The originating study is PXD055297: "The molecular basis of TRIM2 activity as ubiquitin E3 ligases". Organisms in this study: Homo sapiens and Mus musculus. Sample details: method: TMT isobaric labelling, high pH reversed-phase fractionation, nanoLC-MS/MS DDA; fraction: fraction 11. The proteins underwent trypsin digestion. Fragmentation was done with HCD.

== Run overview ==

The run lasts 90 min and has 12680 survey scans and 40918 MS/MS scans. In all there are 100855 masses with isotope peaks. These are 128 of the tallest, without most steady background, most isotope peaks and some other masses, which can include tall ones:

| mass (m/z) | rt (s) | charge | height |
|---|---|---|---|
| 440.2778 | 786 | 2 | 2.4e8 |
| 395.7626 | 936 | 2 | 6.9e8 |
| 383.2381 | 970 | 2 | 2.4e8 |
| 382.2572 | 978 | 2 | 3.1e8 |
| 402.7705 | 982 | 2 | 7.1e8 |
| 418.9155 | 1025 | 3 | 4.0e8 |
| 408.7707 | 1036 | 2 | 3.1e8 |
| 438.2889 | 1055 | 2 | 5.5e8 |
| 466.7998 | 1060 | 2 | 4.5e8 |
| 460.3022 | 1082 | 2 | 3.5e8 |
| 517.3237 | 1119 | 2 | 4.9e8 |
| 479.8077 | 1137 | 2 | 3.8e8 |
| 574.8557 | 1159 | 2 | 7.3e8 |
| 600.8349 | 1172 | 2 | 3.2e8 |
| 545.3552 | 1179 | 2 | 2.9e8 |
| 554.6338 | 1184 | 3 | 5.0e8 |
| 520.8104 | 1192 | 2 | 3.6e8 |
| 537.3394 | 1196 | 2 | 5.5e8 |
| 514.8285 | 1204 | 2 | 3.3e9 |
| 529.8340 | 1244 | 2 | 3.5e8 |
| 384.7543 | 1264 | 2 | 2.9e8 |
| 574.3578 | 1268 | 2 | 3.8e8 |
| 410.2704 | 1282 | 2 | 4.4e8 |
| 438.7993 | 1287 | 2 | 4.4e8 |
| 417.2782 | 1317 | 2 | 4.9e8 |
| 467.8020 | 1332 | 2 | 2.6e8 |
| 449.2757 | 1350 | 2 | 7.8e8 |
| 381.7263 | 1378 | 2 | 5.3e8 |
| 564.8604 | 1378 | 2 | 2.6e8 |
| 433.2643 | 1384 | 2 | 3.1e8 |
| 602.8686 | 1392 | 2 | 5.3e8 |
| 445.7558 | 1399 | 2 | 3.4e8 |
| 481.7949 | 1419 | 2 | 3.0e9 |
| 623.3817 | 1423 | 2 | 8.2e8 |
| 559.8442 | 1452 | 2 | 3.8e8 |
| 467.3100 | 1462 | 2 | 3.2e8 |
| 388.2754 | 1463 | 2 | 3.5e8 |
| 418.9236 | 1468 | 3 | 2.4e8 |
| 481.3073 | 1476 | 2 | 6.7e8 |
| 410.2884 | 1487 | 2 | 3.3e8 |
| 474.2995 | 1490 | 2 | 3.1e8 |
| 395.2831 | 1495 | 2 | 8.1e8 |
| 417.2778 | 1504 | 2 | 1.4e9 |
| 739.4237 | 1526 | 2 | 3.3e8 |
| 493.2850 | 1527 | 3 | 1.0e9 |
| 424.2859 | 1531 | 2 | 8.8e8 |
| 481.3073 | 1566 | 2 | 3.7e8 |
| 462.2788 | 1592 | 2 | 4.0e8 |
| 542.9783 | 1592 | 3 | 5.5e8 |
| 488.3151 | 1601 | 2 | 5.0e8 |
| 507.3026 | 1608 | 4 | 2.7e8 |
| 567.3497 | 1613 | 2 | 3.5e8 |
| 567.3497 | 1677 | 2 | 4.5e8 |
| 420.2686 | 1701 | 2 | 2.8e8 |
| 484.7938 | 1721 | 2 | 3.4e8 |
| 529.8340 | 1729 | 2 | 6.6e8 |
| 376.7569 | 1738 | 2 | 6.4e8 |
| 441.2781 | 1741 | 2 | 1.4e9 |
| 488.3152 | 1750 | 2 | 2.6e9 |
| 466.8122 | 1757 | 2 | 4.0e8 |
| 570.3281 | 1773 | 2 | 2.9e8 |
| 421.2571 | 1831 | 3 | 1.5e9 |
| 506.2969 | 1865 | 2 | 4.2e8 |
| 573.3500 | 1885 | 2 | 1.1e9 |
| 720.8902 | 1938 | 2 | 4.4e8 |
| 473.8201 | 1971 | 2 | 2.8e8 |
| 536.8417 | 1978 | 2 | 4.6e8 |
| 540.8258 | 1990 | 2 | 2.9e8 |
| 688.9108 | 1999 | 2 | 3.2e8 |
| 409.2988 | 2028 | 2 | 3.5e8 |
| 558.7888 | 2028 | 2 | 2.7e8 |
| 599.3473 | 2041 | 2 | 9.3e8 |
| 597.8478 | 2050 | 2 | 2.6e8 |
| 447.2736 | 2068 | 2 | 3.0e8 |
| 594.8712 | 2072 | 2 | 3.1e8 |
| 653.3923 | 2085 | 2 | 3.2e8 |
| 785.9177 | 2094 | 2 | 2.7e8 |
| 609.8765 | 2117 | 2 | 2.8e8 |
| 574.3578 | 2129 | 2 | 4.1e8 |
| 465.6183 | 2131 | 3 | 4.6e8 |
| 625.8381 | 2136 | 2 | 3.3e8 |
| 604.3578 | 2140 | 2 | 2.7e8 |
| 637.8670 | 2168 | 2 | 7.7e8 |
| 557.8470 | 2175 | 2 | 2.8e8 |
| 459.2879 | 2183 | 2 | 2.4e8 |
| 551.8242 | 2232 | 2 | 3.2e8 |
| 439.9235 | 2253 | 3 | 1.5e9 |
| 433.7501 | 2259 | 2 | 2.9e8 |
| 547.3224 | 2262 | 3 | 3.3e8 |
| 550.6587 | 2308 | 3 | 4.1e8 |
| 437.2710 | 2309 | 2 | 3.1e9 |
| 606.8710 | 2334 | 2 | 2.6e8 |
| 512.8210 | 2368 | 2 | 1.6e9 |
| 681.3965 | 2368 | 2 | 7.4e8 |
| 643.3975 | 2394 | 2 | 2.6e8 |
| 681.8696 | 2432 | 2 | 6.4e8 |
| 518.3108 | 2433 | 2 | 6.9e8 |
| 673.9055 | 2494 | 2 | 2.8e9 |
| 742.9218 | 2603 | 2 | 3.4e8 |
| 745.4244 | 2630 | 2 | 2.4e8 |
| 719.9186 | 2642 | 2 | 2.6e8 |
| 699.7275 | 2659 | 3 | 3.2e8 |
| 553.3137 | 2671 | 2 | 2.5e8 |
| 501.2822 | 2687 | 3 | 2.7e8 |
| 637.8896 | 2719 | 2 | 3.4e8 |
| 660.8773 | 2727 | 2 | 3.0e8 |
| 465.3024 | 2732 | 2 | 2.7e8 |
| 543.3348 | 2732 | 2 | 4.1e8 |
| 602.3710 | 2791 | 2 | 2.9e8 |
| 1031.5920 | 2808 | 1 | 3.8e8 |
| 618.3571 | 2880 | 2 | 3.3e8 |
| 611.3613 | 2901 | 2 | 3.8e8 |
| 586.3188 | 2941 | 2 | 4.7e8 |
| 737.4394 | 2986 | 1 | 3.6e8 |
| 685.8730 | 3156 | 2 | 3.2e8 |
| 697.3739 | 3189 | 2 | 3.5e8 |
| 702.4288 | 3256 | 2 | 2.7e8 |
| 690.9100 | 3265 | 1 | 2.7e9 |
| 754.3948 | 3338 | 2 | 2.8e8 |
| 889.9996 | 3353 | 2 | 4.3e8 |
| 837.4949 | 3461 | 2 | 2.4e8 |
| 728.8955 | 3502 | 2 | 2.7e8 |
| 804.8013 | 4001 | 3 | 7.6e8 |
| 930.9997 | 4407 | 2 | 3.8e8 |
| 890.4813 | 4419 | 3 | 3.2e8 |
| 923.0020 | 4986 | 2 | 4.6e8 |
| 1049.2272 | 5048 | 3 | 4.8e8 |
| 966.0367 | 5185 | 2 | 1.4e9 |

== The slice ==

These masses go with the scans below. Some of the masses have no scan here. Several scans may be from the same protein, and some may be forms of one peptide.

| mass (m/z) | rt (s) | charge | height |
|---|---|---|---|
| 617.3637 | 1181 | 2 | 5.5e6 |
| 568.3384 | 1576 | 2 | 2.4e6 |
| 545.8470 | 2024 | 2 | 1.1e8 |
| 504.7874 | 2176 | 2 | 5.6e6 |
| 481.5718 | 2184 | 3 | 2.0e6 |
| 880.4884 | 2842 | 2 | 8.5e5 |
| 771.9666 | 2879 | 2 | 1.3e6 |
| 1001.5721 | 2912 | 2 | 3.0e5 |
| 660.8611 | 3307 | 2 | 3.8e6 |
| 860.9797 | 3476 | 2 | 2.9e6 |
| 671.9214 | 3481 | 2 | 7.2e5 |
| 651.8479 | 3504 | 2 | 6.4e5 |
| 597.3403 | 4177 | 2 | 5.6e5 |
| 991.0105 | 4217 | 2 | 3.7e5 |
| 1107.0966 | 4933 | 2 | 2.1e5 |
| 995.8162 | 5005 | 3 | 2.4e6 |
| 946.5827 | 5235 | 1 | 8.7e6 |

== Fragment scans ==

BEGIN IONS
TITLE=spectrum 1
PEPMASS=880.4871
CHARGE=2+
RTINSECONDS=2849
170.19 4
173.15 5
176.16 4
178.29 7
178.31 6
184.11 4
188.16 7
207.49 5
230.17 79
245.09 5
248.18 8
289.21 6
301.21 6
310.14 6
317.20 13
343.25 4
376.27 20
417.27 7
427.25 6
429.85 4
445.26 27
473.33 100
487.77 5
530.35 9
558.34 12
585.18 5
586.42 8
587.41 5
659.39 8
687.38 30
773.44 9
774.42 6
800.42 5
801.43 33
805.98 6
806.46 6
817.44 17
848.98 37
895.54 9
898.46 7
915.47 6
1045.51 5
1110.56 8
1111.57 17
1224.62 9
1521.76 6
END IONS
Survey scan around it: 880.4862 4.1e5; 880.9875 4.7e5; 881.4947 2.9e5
Candidates, best first: {"[+229.1629]-SQLENPM[+15.9949]EIPK[+229.1629]": 0.99}
Assignments: {"whole tag": 230.17, "int. PM[+15.9949]": 245.09, "a_1": 289.21, "b_1": 317.20, "y_1": 376.27, "a_2": 417.27, "b_2-18": 427.25, "b_2": 445.26, "y_2": 473.33, "a_3": 530.35, "b_3": 558.34, "y_3": 586.42, "a_4": 659.39, "b_4": 687.38, "a_5": 773.44, "b_5": 801.43, "y_6-64": 895.54, "b_7": 1045.51, "b_8-64": 1110.56}

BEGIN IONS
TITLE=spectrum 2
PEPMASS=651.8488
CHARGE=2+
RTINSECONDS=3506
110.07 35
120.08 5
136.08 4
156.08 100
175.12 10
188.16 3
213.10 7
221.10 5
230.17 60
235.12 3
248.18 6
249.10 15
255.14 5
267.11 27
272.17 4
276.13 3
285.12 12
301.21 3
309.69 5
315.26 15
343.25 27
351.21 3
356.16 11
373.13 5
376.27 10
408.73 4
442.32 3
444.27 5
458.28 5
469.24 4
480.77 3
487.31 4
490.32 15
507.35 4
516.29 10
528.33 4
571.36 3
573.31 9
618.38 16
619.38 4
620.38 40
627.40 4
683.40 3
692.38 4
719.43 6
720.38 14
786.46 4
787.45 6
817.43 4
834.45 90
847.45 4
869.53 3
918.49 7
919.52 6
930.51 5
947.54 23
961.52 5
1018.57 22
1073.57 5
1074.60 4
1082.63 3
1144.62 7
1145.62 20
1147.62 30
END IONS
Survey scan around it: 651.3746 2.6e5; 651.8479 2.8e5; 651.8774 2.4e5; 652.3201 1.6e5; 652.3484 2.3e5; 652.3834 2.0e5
Candidates, best first: {"[+229.1629]-IFQTDIAEH": 0.99}
Assignments: {"Imm-H": 110.07, "Imm-F": 120.08, "y_1": 156.08, "whole tag": 230.17, "y_2-18": 267.11, "int. FQ": 276.13, "y_2": 285.12, "a_1": 315.26, "b_1": 343.25, "y_3": 356.16, "y_4": 469.24, "b_2": 490.32, "b_3": 618.38, "b_4": 719.43, "b_5-17": 817.43, "b_5": 834.45, "b_6-17": 930.51, "b_6": 947.54, "b_7": 1018.57, "b_8": 1147.62}

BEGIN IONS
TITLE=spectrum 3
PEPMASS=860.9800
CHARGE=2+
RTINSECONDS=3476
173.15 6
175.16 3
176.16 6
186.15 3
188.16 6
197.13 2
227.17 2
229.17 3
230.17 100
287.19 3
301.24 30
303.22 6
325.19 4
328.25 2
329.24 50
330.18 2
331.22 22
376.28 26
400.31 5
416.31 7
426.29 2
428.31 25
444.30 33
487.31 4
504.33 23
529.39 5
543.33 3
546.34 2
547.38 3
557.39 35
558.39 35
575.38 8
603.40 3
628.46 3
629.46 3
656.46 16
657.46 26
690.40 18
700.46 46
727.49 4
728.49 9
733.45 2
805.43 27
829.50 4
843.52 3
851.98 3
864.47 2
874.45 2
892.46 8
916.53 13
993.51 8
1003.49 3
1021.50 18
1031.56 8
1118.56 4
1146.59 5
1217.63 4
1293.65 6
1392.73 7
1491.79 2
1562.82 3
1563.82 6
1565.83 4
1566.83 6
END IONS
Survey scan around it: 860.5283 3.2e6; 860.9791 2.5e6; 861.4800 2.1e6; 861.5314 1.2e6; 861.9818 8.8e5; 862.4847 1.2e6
Candidates, best first: {"[+229.1629]-VVFDDSEPVQK[+229.1629]": 0.99}
Assignments: {"int. PV": 197.13, "whole tag": 230.17, "a_1": 301.24, "int. PVQ": 325.19, "b_1": 329.24, "y_1": 376.28, "a_2": 400.31, "b_2": 428.31, "y_2-17": 487.31, "y_2": 504.33, "a_3": 547.38, "b_3": 575.38, "y_3": 603.40, "b_4": 690.40, "y_4": 700.46, "b_5": 805.43, "y_5": 829.50, "precursor-18(2+)": 851.98, "a_6": 864.47, "b_6-18": 874.45, "b_6": 892.46, "y_6": 916.53, "a_7": 993.51, "b_7-18": 1003.49, "b_7": 1021.50, "y_7": 1031.56, "b_8": 1118.56, "y_8": 1146.59, "b_9": 1217.63, "y_9": 1293.65, "y_10": 1392.73}

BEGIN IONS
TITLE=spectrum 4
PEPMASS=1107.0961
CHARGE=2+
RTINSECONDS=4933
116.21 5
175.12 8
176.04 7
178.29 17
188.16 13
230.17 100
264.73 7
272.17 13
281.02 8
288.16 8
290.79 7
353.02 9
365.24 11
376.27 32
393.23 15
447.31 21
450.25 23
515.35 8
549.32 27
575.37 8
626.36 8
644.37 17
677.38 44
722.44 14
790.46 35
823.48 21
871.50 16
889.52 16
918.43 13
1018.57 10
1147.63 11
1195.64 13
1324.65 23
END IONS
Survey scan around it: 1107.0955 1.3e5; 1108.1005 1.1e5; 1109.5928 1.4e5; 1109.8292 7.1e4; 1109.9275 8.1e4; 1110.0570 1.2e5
Candidates, best first: {"[+229.1629]-YGVQLVEEGADTFQAK[+229.1629]": 0.99}
Assignments: {"whole tag": 230.17, "a_1": 365.24, "y_1": 376.27, "b_1": 393.23, "y_2": 447.31, "b_2": 450.25, "b_3": 549.32, "y_3": 575.37, "b_4": 677.38, "y_4": 722.44, "b_5": 790.46, "y_5": 823.48, "b_6": 889.52, "b_7": 1018.57, "y_10": 1324.65}

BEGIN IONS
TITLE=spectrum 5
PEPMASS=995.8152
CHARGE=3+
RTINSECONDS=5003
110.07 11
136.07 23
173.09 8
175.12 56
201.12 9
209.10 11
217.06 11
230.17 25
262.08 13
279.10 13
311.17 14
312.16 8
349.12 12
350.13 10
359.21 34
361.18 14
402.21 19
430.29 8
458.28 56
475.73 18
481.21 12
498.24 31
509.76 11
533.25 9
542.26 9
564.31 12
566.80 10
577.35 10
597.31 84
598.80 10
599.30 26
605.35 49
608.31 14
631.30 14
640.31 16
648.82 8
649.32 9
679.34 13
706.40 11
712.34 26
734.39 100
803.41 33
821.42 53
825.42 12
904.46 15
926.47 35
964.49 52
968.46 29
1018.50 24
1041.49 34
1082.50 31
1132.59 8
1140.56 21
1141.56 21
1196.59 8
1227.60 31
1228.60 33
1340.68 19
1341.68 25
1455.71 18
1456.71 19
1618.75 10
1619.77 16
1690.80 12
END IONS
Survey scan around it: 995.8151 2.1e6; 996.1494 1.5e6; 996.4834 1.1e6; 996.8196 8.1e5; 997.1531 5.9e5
Candidates, best first: {"[+229.1629]-EVFESM[+15.9949]NLTAYDLSVDTLDVHADR": 0.99}
Assignments: {"Imm-H": 110.07, "Imm-Y": 136.07, "int. TA": 173.09, "y_1": 175.12, "int. LS": 201.12, "int. HA": 209.10, "whole tag": 230.17, "int. M[+15.9949]N": 262.08, "int. YD": 279.10, "int. SM[+15.9949]N": 349.12, "int. AYD": 350.13, "b_1": 359.21, "y_3": 361.18, "a_2": 430.29, "b_2": 458.28, "y_4-17": 481.21, "y_4": 498.24, "a_3": 577.35, "y_5": 597.31, "b_3": 605.35, "a_4": 706.40, "y_6": 712.34, "b_4": 734.39, "b_5-18": 803.41, "b_5": 821.42, "y_7": 825.42, "b_6-64": 904.46, "y_8": 926.47, "b_6": 968.46, "b_7-64": 1018.50, "y_9": 1041.49, "b_7": 1082.50, "y_10": 1140.56, "y_10 13C": 1141.56, "y_11": 1227.60, "y_11 13C": 1228.60, "y_12": 1340.68, "y_12 13C": 1341.68, "y_13": 1455.71, "y_13 13C": 1456.71}

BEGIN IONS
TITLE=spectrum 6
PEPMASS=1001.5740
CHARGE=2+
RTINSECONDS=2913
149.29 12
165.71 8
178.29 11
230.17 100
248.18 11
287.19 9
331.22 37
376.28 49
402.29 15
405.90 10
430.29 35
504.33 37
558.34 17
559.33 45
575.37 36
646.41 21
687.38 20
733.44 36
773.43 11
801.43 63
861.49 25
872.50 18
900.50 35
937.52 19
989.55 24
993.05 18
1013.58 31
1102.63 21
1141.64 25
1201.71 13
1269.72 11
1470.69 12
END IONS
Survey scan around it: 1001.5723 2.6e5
Candidates, best first: {"[+229.1629]-TVEQNVLQQSAAQK[+229.1629]": 0.99}
Assignments: {"whole tag": 230.17, "b_1": 331.22, "y_1": 376.28, "a_2": 402.29, "b_2": 430.29, "y_2": 504.33, "y_3-17": 558.34, "b_3": 559.33, "y_3": 575.37, "y_4": 646.41, "b_4": 687.38, "y_5": 733.44, "a_5": 773.43, "b_5": 801.43, "y_6": 861.49, "a_6": 872.50, "b_6": 900.50, "y_7": 989.55, "precursor-17(2+)": 993.05, "b_7": 1013.58, "y_8": 1102.63, "b_8": 1141.64, "y_9": 1201.71}

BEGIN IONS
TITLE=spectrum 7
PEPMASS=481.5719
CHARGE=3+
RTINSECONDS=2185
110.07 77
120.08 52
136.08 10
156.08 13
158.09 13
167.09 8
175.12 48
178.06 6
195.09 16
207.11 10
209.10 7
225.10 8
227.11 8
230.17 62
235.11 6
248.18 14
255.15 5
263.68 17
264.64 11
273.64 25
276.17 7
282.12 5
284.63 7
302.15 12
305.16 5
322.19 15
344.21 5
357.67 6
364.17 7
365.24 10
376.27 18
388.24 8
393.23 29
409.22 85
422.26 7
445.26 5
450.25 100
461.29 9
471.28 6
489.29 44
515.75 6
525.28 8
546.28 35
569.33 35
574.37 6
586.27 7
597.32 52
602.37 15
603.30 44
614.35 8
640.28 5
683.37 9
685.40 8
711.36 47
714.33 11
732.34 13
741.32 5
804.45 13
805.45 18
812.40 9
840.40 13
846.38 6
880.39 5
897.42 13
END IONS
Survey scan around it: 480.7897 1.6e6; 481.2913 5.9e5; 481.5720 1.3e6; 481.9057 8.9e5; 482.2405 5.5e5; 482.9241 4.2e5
Candidates, best first: {"[+229.1629]-YGFNEGHSFR": 0.99}
Assignments: {"Imm-H": 110.07, "Imm-F": 120.08, "Imm-Y": 136.08, "y_1-17": 158.09, "int. GH-28": 167.09, "y_1": 175.12, "int. GH": 195.09, "int. SF-28": 207.11, "int. HS": 225.10, "whole tag": 230.17, "int. SF": 235.11, "y_4-18(2+)": 264.64, "y_4(2+)": 273.64, "int. GHS": 282.12, "y_5(2+)": 302.15, "y_2-17": 305.16, "y_2": 322.19, "y_6-18(2+)": 357.67, "a_1": 365.24, "b_1": 393.23, "y_3": 409.22, "a_2": 422.26, "b_2": 450.25, "y_4": 546.28, "a_3": 569.33, "y_5-17": 586.27, "b_3": 597.32, "y_5": 603.30, "a_4": 683.37, "b_4": 711.36, "y_6-18": 714.33, "y_6": 732.34, "b_5": 840.40, "y_7": 846.38, "b_6-17": 880.39, "b_6": 897.42}

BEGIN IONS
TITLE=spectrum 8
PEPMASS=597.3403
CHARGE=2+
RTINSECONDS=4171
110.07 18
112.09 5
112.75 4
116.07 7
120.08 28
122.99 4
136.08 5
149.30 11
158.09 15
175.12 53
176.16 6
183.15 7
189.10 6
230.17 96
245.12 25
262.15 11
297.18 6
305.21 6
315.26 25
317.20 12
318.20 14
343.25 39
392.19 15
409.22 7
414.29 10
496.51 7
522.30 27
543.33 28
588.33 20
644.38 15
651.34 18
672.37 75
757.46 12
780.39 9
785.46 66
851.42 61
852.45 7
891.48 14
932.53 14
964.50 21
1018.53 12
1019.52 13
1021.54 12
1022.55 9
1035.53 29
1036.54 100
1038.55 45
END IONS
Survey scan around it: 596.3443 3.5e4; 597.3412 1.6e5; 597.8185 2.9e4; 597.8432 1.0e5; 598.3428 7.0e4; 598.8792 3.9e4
Candidates, best first: {"[+229.1629]-IAEELFSR": 0.99}
Assignments: {"Imm-R-17": 112.09, "Imm-F": 120.08, "y_1-17": 158.09, "y_1": 175.12, "whole tag": 230.17, "y_2-17": 245.12, "y_2": 262.15, "a_1": 315.26, "b_1": 343.25, "y_3-17": 392.19, "y_3": 409.22, "b_2": 414.29, "y_4": 522.30, "b_3": 543.33, "precursor-18(2+)": 588.33, "a_4": 644.38, "y_5": 651.34, "b_4": 672.37, "y_6": 780.39, "b_5": 785.46, "y_7": 851.42, "b_6": 932.53}

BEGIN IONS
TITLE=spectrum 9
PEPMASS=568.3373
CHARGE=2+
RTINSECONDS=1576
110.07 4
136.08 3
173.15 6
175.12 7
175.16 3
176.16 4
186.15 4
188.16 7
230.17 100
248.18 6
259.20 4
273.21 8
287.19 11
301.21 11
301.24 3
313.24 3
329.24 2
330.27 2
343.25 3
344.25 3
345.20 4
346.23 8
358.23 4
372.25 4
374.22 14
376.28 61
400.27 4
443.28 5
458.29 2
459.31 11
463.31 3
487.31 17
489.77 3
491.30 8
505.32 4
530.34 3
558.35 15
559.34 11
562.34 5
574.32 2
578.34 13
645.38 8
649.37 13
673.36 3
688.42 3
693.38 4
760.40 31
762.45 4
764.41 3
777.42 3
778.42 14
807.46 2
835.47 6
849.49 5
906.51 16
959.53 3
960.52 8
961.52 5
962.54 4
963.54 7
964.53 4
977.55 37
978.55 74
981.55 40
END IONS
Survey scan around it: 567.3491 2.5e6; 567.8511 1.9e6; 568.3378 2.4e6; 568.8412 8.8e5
Candidates, best first: {"[+229.1629]-GSLASDK[+229.1629]": 0.99}
Assignments: {"whole tag": 230.17, "a_1": 259.20, "b_1": 287.19, "a_2": 346.23, "b_2": 374.22, "y_1": 376.28, "a_3": 459.31, "b_3": 487.31, "y_2": 491.30, "b_4": 558.35, "precursor-18(2+)": 559.34, "y_3": 578.34, "b_5": 645.38, "y_4": 649.37, "b_6": 760.40, "y_5": 762.45, "y_6": 849.49}

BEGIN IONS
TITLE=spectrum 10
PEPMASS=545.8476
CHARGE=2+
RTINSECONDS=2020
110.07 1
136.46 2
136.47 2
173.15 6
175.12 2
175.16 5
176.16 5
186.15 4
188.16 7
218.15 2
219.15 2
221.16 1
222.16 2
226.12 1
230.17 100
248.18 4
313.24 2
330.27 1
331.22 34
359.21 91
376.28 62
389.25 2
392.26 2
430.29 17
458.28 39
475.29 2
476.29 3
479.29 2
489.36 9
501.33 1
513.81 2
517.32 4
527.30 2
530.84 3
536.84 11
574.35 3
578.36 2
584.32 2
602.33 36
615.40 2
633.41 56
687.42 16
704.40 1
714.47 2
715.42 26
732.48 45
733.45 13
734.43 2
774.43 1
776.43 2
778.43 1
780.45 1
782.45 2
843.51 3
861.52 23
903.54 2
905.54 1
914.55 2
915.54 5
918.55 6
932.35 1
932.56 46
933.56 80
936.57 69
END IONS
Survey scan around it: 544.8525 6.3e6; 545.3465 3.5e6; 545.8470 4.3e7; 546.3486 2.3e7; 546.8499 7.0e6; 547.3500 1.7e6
Candidates, best first: unknown

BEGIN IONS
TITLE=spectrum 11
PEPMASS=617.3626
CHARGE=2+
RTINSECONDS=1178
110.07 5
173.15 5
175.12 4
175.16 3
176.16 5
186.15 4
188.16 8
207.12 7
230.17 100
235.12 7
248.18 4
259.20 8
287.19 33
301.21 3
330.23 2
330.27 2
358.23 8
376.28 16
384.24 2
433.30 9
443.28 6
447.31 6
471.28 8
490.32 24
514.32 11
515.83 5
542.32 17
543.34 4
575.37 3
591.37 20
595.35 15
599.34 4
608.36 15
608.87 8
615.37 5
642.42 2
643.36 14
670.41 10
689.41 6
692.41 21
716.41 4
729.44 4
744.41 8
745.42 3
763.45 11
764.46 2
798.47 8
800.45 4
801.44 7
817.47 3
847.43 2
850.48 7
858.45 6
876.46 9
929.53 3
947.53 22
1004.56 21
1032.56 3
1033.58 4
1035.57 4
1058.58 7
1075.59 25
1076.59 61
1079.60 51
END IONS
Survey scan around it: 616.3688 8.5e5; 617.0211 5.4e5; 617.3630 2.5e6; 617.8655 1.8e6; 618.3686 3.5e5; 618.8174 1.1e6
Candidates, best first: {"[+229.1629]-GPSATTGGK[+229.1629]": 0.99}
Assignments: {"whole tag": 230.17, "a_1": 259.20, "b_1": 287.19, "y_1": 376.28, "b_2": 384.24, "y_2": 433.30, "a_3": 443.28, "b_3": 471.28, "y_3": 490.32, "y_4": 591.37, "precursor-18(2+)": 608.36, "a_5": 615.37, "b_5": 643.36, "y_5": 692.41, "a_6": 716.41, "b_6": 744.41, "y_6": 763.45, "b_7": 801.44, "y_7": 850.48, "b_8": 858.45, "y_8-18": 929.53, "y_8": 947.53}

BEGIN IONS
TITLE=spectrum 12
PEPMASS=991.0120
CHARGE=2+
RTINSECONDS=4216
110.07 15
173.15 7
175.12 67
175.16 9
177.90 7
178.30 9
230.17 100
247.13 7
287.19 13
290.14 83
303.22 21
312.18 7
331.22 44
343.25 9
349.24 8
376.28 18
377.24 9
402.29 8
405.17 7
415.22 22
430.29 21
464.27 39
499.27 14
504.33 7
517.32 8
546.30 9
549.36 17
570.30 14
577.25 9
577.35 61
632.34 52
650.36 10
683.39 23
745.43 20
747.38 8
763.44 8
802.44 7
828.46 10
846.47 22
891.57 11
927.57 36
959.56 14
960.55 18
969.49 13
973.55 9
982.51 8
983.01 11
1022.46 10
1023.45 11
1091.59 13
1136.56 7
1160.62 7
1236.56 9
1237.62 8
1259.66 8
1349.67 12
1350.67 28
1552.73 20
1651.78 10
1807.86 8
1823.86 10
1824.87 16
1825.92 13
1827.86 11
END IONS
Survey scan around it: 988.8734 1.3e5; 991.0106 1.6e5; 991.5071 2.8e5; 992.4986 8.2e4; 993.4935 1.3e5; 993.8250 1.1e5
Candidates, best first: {"[+229.1629]-TVSDLTLMSVQTADDR": 0.99}
Assignments: {"y_1": 175.12, "whole tag": 230.17, "y_2": 290.14, "a_1": 303.22, "b_1": 331.22, "a_2": 402.29, "y_3": 405.17, "int. VSDL": 415.22, "b_2": 430.29, "b_3": 517.32, "y_5": 577.25, "b_4": 632.34, "b_5": 745.43, "b_6-18": 828.46, "b_6": 846.47, "b_7": 959.56, "b_7 13C": 960.55, "y_9": 1022.46, "y_12": 1349.67}

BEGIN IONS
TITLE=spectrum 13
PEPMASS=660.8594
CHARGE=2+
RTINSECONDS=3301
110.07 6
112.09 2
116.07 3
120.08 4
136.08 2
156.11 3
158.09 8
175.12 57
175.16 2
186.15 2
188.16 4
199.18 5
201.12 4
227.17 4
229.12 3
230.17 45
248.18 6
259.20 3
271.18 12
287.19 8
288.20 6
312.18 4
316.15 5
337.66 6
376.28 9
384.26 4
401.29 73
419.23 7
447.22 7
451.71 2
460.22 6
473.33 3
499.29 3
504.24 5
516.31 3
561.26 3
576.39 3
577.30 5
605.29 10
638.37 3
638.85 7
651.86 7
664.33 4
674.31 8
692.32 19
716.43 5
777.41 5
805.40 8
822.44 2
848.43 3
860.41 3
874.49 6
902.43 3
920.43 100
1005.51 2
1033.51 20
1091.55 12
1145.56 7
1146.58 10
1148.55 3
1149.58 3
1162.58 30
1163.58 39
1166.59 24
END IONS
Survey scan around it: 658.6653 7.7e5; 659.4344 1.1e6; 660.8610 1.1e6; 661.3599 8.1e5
Candidates, best first: {"[+229.1629]-GC[+57.0215]GTSLDLLR": 0.99}
Assignments: {"Imm-R-17": 112.09, "y_1-17": 158.09, "y_1": 175.12, "int. LL-28": 199.18, "int. SL": 201.12, "int. LL": 227.17, "int. LD": 229.12, "whole tag": 230.17, "a_1": 259.20, "y_2-17": 271.18, "b_1": 287.19, "y_2": 288.20, "int. SLD": 316.15, "y_3-17": 384.26, "y_3": 401.29, "a_2": 419.23, "b_2": 447.22, "y_4-17": 499.29, "b_3": 504.24, "y_4": 516.31, "a_4": 577.30, "b_4": 605.29, "precursor-18(2+)": 651.86, "a_5": 664.33, "b_5-18": 674.31, "b_5": 692.32, "y_6": 716.43, "a_6": 777.41, "b_6": 805.40, "y_8": 874.49, "b_7": 920.43, "b_8": 1033.51}

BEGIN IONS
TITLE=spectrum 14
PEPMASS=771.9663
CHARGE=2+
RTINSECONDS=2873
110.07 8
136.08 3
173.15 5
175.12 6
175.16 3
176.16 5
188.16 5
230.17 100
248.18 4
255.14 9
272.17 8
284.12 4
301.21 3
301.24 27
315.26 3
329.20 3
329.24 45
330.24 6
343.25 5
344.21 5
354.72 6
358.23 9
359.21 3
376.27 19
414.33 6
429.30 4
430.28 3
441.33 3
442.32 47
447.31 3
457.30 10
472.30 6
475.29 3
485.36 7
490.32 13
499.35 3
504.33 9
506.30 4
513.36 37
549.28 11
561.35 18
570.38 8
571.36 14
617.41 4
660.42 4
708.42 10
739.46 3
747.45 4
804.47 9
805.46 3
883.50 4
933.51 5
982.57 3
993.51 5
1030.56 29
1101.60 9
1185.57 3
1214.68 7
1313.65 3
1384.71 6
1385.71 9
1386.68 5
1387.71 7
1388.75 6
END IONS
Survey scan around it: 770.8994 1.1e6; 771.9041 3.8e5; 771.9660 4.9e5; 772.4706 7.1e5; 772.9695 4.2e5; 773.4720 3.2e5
Candidates, best first: {"[+229.1629]-VLAPEGSVANK[+229.1629]": 0.99}
Assignments: {"whole tag": 230.17, "int. PEG": 284.12, "a_1": 301.24, "b_1": 329.24, "y_1": 376.27, "a_2": 414.33, "b_2": 442.32, "a_3": 485.36, "y_2": 490.32, "b_3": 513.36, "y_3": 561.35, "y_4": 660.42, "b_5": 739.46, "y_5": 747.45, "y_6": 804.47, "b_7": 883.50, "y_7": 933.51, "b_8": 982.57, "y_8": 1030.56, "y_9": 1101.60, "y_10": 1214.68}

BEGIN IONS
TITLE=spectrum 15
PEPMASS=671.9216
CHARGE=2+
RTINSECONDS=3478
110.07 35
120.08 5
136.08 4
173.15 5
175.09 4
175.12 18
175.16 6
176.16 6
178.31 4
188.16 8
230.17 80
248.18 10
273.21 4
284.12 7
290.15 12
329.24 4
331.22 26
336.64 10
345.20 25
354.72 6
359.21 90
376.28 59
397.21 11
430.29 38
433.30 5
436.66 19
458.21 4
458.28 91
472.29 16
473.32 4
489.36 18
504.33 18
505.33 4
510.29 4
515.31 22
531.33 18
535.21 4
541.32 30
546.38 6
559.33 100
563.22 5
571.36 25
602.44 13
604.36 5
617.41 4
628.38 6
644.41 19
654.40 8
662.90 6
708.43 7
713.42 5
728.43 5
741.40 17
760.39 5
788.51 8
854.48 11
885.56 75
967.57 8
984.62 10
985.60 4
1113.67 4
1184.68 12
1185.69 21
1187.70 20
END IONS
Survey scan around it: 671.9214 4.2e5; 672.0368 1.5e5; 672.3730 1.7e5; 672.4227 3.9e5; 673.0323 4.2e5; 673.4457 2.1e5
Candidates, best first: {"[+229.1629]-EVPGELIK[+229.1629]": 0.99}
Assignments: {"whole tag": 230.17, "int. PGE": 284.12, "a_1": 331.22, "b_1": 359.21, "y_1": 376.28, "int. PGEL": 397.21, "a_2": 430.29, "b_2": 458.28, "y_2": 489.36, "int. PGELI": 510.29, "y_3": 602.44, "b_5": 741.40, "y_5": 788.51, "b_6": 854.48, "y_6": 885.56, "b_7": 967.57, "y_7": 984.62}

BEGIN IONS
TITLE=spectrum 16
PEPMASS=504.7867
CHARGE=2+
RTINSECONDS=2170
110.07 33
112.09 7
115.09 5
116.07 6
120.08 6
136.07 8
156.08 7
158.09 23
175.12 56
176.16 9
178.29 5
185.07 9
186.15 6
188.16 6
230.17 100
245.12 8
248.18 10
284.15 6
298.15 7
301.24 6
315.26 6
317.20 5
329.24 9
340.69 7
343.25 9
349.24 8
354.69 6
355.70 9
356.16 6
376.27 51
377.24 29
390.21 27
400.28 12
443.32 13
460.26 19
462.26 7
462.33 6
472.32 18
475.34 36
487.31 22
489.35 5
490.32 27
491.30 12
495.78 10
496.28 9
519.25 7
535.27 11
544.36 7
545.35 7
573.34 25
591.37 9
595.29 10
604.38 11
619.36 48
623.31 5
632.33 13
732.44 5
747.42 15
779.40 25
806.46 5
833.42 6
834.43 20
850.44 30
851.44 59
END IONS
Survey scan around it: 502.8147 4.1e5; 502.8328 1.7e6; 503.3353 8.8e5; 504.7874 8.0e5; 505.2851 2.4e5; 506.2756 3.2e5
Candidates, best first: {"[+229.1629]-FLEAGSR": 0.95}
Assignments: {"Imm-R-17": 112.09, "Imm-F": 120.08, "y_1-17": 158.09, "y_1": 175.12, "whole tag": 230.17, "y_2-17": 245.12, "a_1": 349.24, "b_1": 377.24, "y_4": 390.21, "a_2": 462.33, "b_2": 490.32, "precursor-18(2+)": 495.78, "precursor-17(2+)": 496.28, "y_5": 519.25, "a_3": 591.37, "b_3": 619.36, "y_6": 632.33, "b_5": 747.42}

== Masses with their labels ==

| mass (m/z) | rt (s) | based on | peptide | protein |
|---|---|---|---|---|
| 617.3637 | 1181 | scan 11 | [+229.1629]-GPSATTGGK[+229.1629] | Scrib |
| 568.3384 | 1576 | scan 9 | [+229.1629]-GSLASDK[+229.1629] | Dock11 |
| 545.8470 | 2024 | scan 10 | unknown | - |
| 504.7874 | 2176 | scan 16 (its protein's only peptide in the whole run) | [+229.1629]-FLEAGSR | TPGS1 (rests on one peptide) |
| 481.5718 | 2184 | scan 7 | [+229.1629]-YGFNEGHSFR | Mrpl15 |
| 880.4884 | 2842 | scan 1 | [+229.1629]-SQLENPM[+15.9949]EIPK[+229.1629] | Inpp5b |
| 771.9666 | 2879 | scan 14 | [+229.1629]-VLAPEGSVANK[+229.1629] | G3bp1 |
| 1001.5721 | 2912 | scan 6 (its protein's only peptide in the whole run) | [+229.1629]-TVEQNVLQQSAAQK[+229.1629] | Usp25 (rests on one peptide) |
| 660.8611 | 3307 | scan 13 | [+229.1629]-GC[+57.0215]GTSLDLLR | Mrpl15 |
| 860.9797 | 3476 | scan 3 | [+229.1629]-VVFDDSEPVQK[+229.1629] | G3bp1 |
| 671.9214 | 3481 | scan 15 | [+229.1629]-EVPGELIK[+229.1629] | Dock11 |
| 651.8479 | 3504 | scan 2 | [+229.1629]-IFQTDIAEH | Ndufaf5 |
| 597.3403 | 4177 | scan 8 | [+229.1629]-IAEELFSR | Ampd2 |
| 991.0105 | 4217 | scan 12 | [+229.1629]-TVSDLTLMSVQTADDR | Inpp5b |
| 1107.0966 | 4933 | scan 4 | [+229.1629]-YGVQLVEEGADTFQAK[+229.1629] | Mrpl15 |
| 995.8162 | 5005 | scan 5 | [+229.1629]-EVFESM[+15.9949]NLTAYDLSVDTLDVHADR | Ampd2 |
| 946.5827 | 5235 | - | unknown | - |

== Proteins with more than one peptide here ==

- Scans 1 and 12: 2 peptides of Type II inositol 1,4,5-trisphosphate 5-phosphatase (Inpp5b, Q8K337). These scans cover residues 805-831 of its 993 residues.
- Scans 3 and 14: 2 peptides of Ras GTPase-activating protein-binding protein 1 (G3bp1, P97855). These scans cover residues 113-123 and 381-391 of its 465 residues.
- Scans 4, 7 and 13: 3 peptides of Large ribosomal subunit protein uL15m (Mrpl15, Q9CPR5). These scans cover residues 7-16, 80-89 and 135-150 of its 295 residues.
- Scans 5 and 8: 2 peptides of AMP deaminase 2 (Ampd2, Q9DBT5). These scans cover residues 71-78 and 404-427 of its 824 residues.
- Scans 9 and 15: 2 peptides of Dedicator of cytokinesis protein 11 (Dock11, A2AF47). These scans cover residues 844-851 and 1213-1219 of its 2073 residues.